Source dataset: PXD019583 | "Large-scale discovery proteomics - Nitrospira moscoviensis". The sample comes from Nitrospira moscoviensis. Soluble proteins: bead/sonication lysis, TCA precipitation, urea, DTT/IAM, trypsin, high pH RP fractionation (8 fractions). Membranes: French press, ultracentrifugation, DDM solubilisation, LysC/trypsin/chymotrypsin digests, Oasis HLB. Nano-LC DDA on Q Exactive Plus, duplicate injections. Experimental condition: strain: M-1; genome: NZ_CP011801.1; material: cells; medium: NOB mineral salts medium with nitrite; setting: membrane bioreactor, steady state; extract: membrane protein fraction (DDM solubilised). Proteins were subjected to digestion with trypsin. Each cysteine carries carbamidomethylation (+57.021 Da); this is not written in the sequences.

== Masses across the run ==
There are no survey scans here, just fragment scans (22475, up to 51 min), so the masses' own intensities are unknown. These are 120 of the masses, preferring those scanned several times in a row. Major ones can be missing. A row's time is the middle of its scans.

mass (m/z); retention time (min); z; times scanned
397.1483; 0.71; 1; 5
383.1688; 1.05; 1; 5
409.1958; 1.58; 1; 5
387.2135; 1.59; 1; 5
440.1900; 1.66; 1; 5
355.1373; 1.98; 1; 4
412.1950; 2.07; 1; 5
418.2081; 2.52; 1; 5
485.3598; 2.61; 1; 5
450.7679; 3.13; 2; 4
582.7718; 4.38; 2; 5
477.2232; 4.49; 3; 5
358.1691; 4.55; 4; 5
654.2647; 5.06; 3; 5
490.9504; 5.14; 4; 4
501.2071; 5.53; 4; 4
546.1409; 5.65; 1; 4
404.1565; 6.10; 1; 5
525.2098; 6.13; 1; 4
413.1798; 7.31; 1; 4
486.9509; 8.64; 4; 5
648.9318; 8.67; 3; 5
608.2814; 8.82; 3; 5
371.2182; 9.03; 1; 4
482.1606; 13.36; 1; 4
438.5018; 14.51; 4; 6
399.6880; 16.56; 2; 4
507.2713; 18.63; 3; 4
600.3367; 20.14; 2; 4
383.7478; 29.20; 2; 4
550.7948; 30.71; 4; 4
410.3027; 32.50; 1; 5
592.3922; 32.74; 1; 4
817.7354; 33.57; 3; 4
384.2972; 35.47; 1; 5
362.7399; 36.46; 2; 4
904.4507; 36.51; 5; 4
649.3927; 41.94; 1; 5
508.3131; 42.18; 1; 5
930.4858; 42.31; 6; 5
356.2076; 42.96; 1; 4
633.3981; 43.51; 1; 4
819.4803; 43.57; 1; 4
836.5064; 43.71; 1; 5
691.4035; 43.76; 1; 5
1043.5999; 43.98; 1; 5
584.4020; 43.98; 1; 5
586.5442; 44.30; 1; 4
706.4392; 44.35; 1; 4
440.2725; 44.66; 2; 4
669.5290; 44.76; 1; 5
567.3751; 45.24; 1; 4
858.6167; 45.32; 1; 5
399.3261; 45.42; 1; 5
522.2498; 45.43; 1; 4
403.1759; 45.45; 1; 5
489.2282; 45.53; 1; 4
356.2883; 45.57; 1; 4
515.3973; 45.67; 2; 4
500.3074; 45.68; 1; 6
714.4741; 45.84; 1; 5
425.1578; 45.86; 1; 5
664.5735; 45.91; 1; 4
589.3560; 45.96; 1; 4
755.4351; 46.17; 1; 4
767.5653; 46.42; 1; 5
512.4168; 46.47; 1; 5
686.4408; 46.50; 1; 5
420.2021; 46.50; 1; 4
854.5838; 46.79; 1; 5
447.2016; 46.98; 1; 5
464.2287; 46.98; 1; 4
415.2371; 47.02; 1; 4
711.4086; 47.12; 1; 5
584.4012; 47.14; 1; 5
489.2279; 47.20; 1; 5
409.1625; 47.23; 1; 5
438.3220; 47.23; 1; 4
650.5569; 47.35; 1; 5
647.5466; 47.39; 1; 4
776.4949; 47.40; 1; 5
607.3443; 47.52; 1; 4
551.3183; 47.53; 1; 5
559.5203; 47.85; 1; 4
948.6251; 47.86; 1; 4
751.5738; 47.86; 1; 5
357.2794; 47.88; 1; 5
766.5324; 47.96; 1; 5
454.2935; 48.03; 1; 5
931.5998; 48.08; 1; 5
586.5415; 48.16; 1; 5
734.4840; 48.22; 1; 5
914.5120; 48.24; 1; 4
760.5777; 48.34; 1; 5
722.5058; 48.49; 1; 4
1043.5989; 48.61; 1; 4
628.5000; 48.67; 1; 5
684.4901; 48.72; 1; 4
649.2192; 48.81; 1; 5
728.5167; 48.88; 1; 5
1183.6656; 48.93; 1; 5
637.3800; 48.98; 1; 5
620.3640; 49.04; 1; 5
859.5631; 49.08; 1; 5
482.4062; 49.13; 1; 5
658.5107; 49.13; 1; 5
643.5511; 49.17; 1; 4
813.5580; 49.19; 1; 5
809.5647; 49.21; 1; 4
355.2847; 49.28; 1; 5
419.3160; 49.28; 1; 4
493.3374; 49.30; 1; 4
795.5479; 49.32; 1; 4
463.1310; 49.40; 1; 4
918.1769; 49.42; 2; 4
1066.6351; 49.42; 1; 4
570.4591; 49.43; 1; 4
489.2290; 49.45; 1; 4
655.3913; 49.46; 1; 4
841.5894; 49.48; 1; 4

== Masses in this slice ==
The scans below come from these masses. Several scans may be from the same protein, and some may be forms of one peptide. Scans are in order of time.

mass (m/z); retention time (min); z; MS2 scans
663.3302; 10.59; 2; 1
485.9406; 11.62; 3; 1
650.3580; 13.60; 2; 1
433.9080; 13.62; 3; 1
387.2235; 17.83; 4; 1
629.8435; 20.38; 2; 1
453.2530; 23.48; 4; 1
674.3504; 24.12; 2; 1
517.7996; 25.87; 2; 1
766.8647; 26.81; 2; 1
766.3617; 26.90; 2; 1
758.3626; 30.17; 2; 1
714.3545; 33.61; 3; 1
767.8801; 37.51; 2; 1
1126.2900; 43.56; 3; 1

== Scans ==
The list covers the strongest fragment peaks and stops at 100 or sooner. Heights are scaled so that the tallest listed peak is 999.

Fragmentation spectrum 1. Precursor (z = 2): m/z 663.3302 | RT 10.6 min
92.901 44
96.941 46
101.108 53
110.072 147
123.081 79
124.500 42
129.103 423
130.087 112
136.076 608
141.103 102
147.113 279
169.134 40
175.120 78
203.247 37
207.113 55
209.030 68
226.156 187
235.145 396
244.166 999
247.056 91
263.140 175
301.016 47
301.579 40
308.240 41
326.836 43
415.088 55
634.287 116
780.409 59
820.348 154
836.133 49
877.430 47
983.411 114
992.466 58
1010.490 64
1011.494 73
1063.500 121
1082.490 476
Annotated peaks:
mz,ion
147.113,y1
244.166,y2
263.140,b2
1082.490,b9
129.103,y1-H2O
130.087,y1-NH3
226.156,y2-H2O
235.145,a2
101.108,imm(K)
136.076,imm(Y)
First choice: VYADAYRQDPK, 90%

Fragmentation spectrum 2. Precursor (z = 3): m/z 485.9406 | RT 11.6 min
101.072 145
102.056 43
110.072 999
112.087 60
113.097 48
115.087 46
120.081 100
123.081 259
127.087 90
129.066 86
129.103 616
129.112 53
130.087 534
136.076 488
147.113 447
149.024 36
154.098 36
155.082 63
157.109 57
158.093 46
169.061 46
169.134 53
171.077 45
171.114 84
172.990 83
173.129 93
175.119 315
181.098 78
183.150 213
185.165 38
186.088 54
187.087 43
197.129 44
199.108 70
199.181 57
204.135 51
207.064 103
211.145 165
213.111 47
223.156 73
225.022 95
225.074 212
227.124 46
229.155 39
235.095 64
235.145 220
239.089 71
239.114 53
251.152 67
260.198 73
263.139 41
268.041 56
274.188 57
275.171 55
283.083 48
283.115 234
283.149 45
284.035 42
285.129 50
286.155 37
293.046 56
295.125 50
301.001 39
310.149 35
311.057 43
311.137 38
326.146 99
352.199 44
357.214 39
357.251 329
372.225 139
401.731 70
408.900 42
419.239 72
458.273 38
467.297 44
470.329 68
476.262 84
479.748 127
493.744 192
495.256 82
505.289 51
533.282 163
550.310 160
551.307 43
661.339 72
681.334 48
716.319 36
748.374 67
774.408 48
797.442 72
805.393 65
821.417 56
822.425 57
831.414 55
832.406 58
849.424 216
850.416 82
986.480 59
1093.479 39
Annotated peaks:
mz,ion
147.113,y1
260.198,y2
357.251,y3
470.329,y4
419.239,b3
476.262,b4
533.282,b5
661.339,b6
748.374,b7
849.424,b8
986.480,b9
493.744,b9²⁺
129.103,y1-H2O
130.087,y1-NH3
831.414,b8-H2O
129.112,a1
505.289,a5
326.146,int(STH)
352.199,int(THI)
101.072,imm(Q)
110.072,imm(H)
112.087,imm(R-NH3)
136.076,imm(Y)
First choice: RVYGGQSTHIPLK, 99%

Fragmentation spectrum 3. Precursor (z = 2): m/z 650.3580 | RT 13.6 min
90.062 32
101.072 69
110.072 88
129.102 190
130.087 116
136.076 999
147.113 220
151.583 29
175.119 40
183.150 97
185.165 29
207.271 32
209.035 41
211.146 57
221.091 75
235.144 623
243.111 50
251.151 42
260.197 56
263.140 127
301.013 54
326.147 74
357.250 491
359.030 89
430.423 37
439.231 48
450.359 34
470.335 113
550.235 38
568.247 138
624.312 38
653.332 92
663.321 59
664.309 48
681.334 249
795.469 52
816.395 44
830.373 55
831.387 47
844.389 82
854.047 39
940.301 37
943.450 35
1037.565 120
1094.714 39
Against scan 2, the neutral mass is about 156.10 Da lighter. Recurring here: that scan's y1, y2, y3 and y4. Moved by the same mass: scan 2's b3 to 263.140 (b2 here), b9 to 830.373 (b8 here).
Annotated peaks:
mz,ion
147.113,y1
260.197,y2
357.250,y3
470.335,y4
795.469,y7
1037.565,y10
263.140,b2
830.373,b8
943.450,b9
129.102,y1-H2O
130.087,y1-NH3
235.144,a2
183.150,int(IP-CO)
211.146,int(IP)
221.091,int(YG)
243.111,int(GGQ)
251.151,int(HI)
326.147,int(STH)
439.231,int(STHI)
101.072,imm(Q)
110.072,imm(H)
136.076,imm(Y)
First choice: VYGGQSTHIPLK, 99%

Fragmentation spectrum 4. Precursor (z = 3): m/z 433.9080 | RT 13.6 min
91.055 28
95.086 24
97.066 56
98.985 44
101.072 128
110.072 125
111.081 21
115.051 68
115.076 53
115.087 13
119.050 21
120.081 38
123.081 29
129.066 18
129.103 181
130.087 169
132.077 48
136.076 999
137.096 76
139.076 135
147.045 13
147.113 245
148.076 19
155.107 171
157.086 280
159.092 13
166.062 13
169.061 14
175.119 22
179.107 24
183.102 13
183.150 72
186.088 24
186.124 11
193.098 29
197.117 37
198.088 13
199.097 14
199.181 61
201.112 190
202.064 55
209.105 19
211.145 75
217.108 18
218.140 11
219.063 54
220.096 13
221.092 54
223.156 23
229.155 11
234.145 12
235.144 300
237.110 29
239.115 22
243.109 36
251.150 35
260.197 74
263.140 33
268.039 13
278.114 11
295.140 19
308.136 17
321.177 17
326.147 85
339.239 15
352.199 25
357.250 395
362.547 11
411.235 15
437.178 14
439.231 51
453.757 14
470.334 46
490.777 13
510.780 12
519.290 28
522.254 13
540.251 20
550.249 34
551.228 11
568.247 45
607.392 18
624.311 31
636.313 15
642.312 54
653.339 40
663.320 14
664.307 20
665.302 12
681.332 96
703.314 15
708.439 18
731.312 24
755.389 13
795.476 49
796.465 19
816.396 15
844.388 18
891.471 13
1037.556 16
The same neutral mass as scan 3, in a different charge state and at about the same time. Shared peaks include that scan's b2, y1, y2, y3, y4 and y7.
Annotated peaks:
mz,ion
147.113,y1
260.197,y2
357.250,y3
470.334,y4
607.392,y5
708.439,y6
795.476,y7
490.777,y9²⁺
519.290,y10²⁺
263.140,b2
129.103,y1-H2O
130.087,y1-NH3
339.239,y3-H2O
453.757,y8-NH3²⁺
510.780,y10-NH3²⁺
235.144,a2
115.051,int(GG)
183.150,int(IP-CO)
186.088,int(GQ)
193.098,int(YG-CO)
211.145,int(IP)
221.092,int(YG)
223.156,int(HI-CO)
239.115,int(TH)
243.109,int(GGQ)
251.150,int(HI)
278.114,int(YGG)
308.136,int(STH-H2O)
326.147,int(STH)
352.199,int(THI)
439.231,int(STHI)
101.072,imm(Q)
110.072,imm(H)
136.076,imm(Y)
First choice: VYGGQSTHIPLK, 99%

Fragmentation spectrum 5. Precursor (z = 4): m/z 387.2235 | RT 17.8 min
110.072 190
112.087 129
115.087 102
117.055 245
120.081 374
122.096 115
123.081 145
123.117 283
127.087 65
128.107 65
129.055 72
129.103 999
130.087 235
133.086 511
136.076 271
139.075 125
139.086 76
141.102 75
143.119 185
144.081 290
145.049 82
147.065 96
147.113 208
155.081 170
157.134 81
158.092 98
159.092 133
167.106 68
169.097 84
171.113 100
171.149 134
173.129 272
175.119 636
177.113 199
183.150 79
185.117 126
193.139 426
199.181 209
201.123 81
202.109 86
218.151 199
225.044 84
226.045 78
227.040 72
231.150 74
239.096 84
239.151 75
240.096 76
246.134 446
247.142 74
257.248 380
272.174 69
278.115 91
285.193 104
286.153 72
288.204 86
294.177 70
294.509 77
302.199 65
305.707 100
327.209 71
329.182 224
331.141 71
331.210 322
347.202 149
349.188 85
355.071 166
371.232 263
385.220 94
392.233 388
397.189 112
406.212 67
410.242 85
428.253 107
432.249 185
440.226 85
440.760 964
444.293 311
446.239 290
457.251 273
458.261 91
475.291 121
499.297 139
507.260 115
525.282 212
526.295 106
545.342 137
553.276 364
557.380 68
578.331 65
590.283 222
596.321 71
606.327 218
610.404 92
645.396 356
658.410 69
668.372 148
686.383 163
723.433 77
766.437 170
Annotated peaks:
mz,ion
175.119,y1
457.251,y4
392.233,y7²⁺
440.760,y8²⁺
294.177,y8³⁺
349.188,b3
406.212,b4
553.276,b5
686.383,b13²⁺
158.092,y1-NH3
286.153,y2-NH3
440.226,y4-NH3
596.321,y5-NH3
766.437,y7-NH3
432.249,y8-NH3²⁺
458.261,b9-H2O²⁺
525.282,a5
278.115,int(YGG)
112.087,imm(R-NH3)
120.081,imm(F)
136.076,imm(Y)
294.509,y8³⁺ iso1
First choice: KYGGFIPGIRPGQR, 99%

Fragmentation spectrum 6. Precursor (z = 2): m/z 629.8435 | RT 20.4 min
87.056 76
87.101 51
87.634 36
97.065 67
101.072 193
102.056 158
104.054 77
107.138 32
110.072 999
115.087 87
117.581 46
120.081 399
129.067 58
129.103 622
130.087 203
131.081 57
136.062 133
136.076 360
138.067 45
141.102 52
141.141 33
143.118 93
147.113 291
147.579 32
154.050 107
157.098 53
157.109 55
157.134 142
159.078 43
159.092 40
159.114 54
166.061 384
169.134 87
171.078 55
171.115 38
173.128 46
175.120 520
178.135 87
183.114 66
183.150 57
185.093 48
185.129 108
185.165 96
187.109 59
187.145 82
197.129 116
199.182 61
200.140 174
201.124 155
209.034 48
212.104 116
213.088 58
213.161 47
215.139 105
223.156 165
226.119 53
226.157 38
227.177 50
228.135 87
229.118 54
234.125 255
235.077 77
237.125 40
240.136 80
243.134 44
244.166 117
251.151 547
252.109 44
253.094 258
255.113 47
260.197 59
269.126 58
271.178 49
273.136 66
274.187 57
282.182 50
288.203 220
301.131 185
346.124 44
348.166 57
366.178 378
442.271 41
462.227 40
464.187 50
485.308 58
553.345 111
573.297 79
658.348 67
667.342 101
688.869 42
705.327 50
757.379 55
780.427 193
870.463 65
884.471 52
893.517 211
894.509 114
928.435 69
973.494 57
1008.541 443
Annotated peaks:
mz,ion
175.120,y1
288.203,y2
667.342,y5
780.427,y6
893.517,y7
1008.541,y8
573.297,y9²⁺
251.151,b2
366.178,b3
157.109,y1-H2O
271.178,y2-NH3
348.166,b3-H2O
223.156,a2
102.056,imm(E)
110.072,imm(H)
136.076,imm(Y)
First choice: LHDIIYSELR, 99%

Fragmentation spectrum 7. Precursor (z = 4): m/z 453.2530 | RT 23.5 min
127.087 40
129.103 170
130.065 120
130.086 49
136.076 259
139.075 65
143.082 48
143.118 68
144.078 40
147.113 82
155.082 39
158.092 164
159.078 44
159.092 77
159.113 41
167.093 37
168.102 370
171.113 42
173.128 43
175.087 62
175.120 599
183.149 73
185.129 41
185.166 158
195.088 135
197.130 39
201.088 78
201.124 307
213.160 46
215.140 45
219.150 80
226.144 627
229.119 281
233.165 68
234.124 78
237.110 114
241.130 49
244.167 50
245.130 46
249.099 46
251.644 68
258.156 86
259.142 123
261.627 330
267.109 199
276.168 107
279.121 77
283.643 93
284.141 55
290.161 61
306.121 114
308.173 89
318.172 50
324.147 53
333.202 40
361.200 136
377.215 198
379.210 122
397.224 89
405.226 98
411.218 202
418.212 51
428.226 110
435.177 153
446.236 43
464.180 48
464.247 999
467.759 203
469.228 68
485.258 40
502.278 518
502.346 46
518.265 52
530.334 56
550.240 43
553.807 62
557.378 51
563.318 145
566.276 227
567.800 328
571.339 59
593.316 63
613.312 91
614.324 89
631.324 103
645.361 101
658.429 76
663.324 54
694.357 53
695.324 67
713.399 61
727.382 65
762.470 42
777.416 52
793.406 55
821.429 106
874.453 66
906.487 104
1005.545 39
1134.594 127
Annotated peaks:
mz,ion
175.120,y1
276.168,y2
377.215,y3
464.247,y4
563.318,y5
229.119,b2
821.429,b7
411.218,b7²⁺
467.759,b8²⁺
1005.545,b9
1134.594,b10
567.800,b10²⁺
158.092,y1-NH3
258.156,y2-H2O
259.142,y2-NH3
446.236,y4-H2O
201.124,a2
First choice: VELGRHELAEIVSTTR, 99%

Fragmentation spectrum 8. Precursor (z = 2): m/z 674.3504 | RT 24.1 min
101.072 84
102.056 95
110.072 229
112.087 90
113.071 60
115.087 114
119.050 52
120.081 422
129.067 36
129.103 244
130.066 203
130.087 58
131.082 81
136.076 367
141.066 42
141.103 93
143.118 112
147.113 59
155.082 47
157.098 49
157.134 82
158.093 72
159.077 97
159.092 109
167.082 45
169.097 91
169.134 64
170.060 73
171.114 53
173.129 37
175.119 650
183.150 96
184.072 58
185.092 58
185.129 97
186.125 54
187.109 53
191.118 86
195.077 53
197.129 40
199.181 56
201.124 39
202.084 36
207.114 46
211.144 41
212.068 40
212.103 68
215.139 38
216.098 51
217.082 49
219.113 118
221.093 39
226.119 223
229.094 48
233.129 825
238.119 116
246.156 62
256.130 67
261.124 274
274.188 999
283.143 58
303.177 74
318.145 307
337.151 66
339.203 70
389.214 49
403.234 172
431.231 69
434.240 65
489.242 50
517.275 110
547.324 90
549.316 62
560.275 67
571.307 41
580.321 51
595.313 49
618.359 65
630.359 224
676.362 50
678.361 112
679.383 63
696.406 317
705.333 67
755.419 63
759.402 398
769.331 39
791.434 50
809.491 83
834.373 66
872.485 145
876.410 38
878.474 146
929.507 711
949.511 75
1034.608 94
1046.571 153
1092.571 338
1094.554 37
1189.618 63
Annotated peaks:
mz,ion
175.119,y1
274.188,y2
389.214,y3
517.275,y4
630.359,y5
759.402,y6
872.485,y7
929.507,y8
1092.571,y9
1189.618,y10
595.313,y10²⁺
159.077,b2
256.130,b3
158.093,y1-NH3
141.066,b2-H2O
238.119,b3-H2O
131.082,a2
318.145,int(PYG)
431.231,int(PYGI)
560.275,int(PYGIE)
101.072,imm(Q)
102.056,imm(E)
112.087,imm(R-NH3)
136.076,imm(Y)
First choice: ASPYGIEIQDVR, 99%

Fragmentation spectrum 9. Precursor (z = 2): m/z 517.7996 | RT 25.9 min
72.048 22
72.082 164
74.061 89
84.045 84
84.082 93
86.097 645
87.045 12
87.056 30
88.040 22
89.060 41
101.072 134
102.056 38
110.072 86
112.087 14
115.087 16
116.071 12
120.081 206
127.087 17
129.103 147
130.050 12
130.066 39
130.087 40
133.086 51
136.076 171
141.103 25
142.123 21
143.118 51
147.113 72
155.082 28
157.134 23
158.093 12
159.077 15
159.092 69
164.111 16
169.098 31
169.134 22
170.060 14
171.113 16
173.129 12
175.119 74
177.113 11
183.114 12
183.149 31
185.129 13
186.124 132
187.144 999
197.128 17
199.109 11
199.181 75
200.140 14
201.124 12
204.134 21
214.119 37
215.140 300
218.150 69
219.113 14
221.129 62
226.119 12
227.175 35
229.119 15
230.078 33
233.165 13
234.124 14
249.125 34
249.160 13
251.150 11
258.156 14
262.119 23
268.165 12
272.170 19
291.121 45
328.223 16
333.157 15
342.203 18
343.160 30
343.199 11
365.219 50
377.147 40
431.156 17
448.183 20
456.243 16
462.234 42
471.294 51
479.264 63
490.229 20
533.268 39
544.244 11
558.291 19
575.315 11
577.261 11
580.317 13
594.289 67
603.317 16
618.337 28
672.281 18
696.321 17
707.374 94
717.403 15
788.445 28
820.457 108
Annotated peaks:
mz,ion
147.113,y1
218.150,y2
365.219,y3
479.264,y4
594.289,y5
707.374,y6
820.457,y7
215.140,b2
328.223,b3
129.103,y1-H2O
130.087,y1-NH3
200.140,y2-H2O
201.124,y2-NH3
462.234,y4-NH3
577.261,y5-NH3
197.128,b2-H2O
74.061,a1
187.144,a2
199.181,int(LL-CO)
219.113,int(FA)
227.175,int(LL)
229.119,int(LD)
230.078,int(DN)
234.124,int(NF-CO)
262.119,int(NF)
333.157,int(NFA)
342.203,int(LLD)
343.160,int(LDN)
377.147,int(DNF)
448.183,int(DNFA)
456.243,int(LLDN)
490.229,int(LDNF)
84.082,imm(K-NH3)
86.097,imm(L/I)
87.056,imm(N)
88.040,imm(D)
120.081,imm(F)
First choice: TLLLDNFAK, 99%

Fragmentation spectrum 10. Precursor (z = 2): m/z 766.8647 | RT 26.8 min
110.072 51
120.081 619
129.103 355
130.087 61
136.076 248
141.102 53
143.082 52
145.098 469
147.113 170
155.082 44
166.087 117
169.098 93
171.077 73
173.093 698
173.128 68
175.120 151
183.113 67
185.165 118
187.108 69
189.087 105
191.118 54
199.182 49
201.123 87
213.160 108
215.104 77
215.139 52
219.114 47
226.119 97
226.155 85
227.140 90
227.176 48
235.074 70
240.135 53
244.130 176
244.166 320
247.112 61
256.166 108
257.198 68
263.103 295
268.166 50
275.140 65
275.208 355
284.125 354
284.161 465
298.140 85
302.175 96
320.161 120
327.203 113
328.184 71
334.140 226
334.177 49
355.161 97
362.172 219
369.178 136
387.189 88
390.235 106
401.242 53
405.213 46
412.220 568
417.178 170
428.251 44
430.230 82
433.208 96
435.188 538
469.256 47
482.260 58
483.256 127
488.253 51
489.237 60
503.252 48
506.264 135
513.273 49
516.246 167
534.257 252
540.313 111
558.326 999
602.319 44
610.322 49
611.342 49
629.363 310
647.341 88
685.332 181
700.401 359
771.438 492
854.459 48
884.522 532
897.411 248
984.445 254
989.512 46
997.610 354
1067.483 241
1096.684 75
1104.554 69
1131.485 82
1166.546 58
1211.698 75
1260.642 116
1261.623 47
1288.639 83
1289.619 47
Annotated peaks:
mz,ion
175.120,y1
469.256,y3
685.332,y5
897.411,y7
984.445,y8
1131.485,y9
189.087,b2
302.175,b3
401.242,b4
1067.483,y9-CH4SO
1166.546,y10-CH4SO
171.077,b2-H2O
284.161,b3-H2O
120.081,imm(F)
First choice: STLVM(ox)SPDSEFFR isolated at M+1, 90%

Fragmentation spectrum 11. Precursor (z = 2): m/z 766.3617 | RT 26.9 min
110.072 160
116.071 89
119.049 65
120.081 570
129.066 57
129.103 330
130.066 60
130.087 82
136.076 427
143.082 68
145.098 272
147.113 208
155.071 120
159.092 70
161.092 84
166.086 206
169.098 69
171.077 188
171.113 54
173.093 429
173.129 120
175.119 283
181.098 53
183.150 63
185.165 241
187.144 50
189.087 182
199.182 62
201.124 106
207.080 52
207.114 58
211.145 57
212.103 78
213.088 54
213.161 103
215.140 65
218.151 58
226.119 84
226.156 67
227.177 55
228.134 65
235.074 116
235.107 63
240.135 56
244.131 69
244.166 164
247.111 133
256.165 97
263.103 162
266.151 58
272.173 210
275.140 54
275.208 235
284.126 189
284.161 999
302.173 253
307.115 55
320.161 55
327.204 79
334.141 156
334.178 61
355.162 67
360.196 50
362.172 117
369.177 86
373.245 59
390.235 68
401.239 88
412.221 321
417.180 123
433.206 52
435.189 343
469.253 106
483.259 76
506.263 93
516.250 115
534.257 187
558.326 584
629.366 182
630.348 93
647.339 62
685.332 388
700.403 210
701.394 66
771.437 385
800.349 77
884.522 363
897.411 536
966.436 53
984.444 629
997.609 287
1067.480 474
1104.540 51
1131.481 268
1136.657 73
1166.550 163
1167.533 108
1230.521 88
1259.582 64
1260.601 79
Annotated peaks:
mz,ion
175.119,y1
469.253,y3
685.332,y5
897.411,y7
984.444,y8
1131.481,y9
189.087,b2
302.173,b3
401.239,b4
966.436,y8-H2O
1067.480,y9-CH4SO
1166.550,y10-CH4SO
171.077,b2-H2O
284.161,b3-H2O
161.092,a2
373.245,a4
360.196,int(LVM(ox))
120.081,imm(F)
First choice: STLVM(ox)SPDSEFFR, 99%
Apparently also in the isolation window: TAFDVILAAAPADKK (2+), giving y1 147.113, b2 173.093, y2 275.208, b3 320.161, y3 390.235, b4 435.189, b5 534.257, y5 558.326, y6 629.366, b6 647.339, y7 700.403, y8 771.437, y9 884.522, y10 997.609

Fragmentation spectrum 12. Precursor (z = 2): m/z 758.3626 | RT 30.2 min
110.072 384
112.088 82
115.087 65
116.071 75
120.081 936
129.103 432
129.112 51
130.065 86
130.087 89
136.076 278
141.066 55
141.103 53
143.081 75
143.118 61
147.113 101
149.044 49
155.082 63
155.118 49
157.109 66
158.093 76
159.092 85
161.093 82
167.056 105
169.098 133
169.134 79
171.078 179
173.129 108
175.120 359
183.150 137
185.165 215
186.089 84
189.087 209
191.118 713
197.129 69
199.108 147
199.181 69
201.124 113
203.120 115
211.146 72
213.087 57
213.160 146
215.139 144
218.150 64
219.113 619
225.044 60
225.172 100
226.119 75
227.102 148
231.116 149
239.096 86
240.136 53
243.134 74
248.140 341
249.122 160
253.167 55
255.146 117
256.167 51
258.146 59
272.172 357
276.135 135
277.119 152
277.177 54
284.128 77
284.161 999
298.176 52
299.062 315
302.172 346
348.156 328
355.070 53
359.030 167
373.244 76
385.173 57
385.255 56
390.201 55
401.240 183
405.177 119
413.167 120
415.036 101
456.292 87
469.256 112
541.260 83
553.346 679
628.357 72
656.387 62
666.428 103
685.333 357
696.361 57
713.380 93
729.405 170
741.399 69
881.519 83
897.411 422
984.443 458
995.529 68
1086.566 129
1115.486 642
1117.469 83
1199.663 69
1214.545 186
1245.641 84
Relative to scan 11, this peptide measures about 16.00 Da lighter. Recurring here: scan 11's b2, b3, b4, y1, y3, y5, y7 and y8. Shifted by that mass: that scan's y9 to 1115.486.
Annotated peaks:
mz,ion
175.120,y1
469.256,y3
685.333,y5
897.411,y7
984.443,y8
1115.486,y9
1214.545,y10
189.087,b2
302.172,b3
401.240,b4
157.109,y1-H2O
158.093,y1-NH3
171.078,b2-H2O
284.161,b3-H2O
161.093,a2
373.244,a4
112.088,imm(R-NH3)
120.081,imm(F)
129.112,imm(R)
First choice: STLVMSPDSEFFR, 99%

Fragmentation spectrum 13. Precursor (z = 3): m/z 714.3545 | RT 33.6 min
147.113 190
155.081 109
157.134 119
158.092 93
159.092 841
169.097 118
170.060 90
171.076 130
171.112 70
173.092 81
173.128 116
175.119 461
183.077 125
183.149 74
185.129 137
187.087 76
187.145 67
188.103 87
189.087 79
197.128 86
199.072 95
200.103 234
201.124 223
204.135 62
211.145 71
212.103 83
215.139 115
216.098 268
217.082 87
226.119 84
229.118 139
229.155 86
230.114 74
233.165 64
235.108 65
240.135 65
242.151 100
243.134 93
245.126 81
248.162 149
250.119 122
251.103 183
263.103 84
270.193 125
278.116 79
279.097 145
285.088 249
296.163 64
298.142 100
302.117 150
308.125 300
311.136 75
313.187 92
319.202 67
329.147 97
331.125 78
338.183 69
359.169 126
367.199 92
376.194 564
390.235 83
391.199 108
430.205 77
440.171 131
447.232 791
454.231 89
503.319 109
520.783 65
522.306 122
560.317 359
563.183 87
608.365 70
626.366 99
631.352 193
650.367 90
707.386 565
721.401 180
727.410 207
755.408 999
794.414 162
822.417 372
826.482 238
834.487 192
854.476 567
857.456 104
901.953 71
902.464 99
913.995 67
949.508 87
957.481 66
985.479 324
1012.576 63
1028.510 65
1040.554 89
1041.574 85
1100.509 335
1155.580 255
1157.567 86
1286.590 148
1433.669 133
Annotated peaks:
mz,ion
175.119,y1
376.194,y4
447.232,y5
560.317,y6
707.386,y7
822.417,y8
985.479,y9
1100.509,y10
1286.590,y11
270.193,b2
626.366,b6
755.408,b7
854.476,b8
1040.554,b9
520.783,b9²⁺
1155.580,b10
1433.669,b12
158.092,y1-NH3
245.126,y2-NH3
359.169,y4-NH3
430.205,y5-NH3
727.410,a7
826.482,a8
157.134,int(LA-CO)
183.149,int(LP-CO)
185.129,int(LA)
201.124,int(EV-CO)
211.145,int(LP)
229.118,int(EV)
235.108,int(DF-CO)
242.151,int(LAG)
251.103,int(DY-CO)
263.103,int(DF)
279.097,int(DY)
302.117,int(WD)
159.092,imm(W)
First choice: RLPTGTEVWDYDFLAGGSR isolated at M+1, 99%

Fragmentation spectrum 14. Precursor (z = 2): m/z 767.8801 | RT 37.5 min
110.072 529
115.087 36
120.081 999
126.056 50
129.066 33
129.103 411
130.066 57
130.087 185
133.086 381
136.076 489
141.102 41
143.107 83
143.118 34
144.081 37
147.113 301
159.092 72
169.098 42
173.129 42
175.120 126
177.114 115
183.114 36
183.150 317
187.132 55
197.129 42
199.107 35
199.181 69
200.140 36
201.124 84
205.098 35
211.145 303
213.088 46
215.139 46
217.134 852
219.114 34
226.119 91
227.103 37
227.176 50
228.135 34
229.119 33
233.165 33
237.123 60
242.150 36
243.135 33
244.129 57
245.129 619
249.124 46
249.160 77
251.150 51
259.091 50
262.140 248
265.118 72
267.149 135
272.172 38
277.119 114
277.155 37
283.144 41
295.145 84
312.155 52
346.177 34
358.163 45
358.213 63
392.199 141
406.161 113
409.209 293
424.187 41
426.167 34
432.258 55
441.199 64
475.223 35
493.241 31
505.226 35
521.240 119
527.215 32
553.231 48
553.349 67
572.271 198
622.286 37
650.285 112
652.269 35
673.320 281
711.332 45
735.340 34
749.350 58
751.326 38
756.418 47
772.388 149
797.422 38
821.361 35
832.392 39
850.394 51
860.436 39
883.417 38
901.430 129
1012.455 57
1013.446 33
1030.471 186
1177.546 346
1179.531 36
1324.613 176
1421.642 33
Annotated peaks:
mz,ion
147.113,y1
262.140,y2
409.209,y3
572.271,y4
673.320,y5
772.388,y6
901.430,y7
1030.471,y8
1177.546,y9
1324.613,y10
711.332,y11²⁺
211.145,b2
358.213,b3
129.103,y1-H2O
130.087,y1-NH3
244.129,y2-H2O
883.417,y7-H2O
1012.455,y8-H2O
1013.446,y8-NH3
183.150,a2
173.129,int(VT-CO)
183.114,int(VT-H2O)
201.124,int(VT)
217.134,int(PF-CO)
229.119,int(EV)
237.123,int(TY-CO)
245.129,int(PF)
249.124,int(FE-CO)
259.091,int(EE)
265.118,int(TY)
267.149,int(FF-CO)
277.119,int(FE)
295.145,int(FF)
358.163,int(EEV)
392.199,int(PFF)
406.161,int(FEE)
424.187,int(FFE)
426.167,int(YFD)
505.226,int(FEEV)
521.240,int(PFFE)
527.215,int(TYFD)
553.231,int(FFEE)
650.285,int(PFFEE)
749.350,int(PFFEEV)
120.081,imm(F)
136.076,imm(Y)
First choice: IPFFEEVTYFDK, 99%

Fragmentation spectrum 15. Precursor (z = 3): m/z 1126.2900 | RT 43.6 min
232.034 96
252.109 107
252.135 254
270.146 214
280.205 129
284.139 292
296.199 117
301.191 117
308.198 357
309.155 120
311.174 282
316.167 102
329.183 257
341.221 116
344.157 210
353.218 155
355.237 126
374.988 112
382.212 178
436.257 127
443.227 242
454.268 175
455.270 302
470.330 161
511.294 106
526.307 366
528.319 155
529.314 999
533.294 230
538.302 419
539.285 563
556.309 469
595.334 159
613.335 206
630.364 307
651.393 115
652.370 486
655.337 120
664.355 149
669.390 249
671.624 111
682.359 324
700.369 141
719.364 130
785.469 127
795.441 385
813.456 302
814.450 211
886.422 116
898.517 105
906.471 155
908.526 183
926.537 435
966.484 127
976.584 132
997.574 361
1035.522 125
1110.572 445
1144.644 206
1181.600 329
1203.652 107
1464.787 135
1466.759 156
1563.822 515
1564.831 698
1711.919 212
Annotated peaks:
mz,ion
529.314,y4
630.364,y5
906.471,y7
1110.572,y9
1181.600,y10
1466.759,y13
1563.822,y14
329.183,b3
556.309,b6
669.390,b7
976.584,b10
613.335,y5-NH3
1035.522,y8-H2O
311.174,b3-H2O
382.212,b4-H2O
538.302,b6-H2O
539.285,b6-NH3
652.370,b7-NH3
301.191,a3
528.319,a6
252.135,int(PAT-H2O)
270.146,int(PAT)
284.139,int(PW)
308.198,int(IPP)
316.167,int(AFP)
341.221,int(AGVI)
344.157,int(NTAG)
454.268,int(PATIA)
526.307,int(PPIFA)
1564.831,y14 iso1
First choice: INTAGVIPPIFASSIIAFPATIAGFFETPWVK isolated at M+1, 90%

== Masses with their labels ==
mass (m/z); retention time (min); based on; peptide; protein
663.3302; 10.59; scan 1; VYADAYRQDPK; hflC
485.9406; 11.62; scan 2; RVYGGQSTHIPLK; secY
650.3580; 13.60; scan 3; VYGGQSTHIPLK; secY
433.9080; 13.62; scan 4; VYGGQSTHIPLK; secY
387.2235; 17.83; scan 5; KYGGFIPGIRPGQR; secY
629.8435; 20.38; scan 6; LHDIIYSELR; hflC
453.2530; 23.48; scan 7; VELGRHELAEIVSTTR; hflC
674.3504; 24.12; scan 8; ASPYGIEIQDVR; hflC
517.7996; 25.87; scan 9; TLLLDNFAK; hflC
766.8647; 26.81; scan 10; STLVM(ox)SPDSEFFR isolated at M+1; hflC
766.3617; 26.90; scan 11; STLVM(ox)SPDSEFFR; hflC
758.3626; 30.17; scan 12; STLVMSPDSEFFR; hflC
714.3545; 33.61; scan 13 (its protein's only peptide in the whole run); RLPTGTEVWDYDFLAGGSR isolated at M+1; Lipoprotein SmpA/OmlA domain-containing protein (A0A0K2GJQ8) (rests on one peptide)
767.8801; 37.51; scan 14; IPFFEEVTYFDK; hflC
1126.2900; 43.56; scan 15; INTAGVIPPIFASSIIAFPATIAGFFETPWVK isolated at M+1; secY

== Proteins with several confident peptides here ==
- Scans 1, 6, 7, 8, 9, 10, 11, 12 and 14: 7 peptides of Protein HflC (hflC, A0A0K2GHW4). These scans cover residues 55-66, 85-93, 116-141, 156-167, 240-250 and 269-281 of its 286 residues.
- Scans 2, 3, 4, 5 and 15: 4 peptides of Protein translocase subunit SecY (secY, A0A0K2G9W1). These scans cover residues 254-298 and 342-355 of its 439 residues.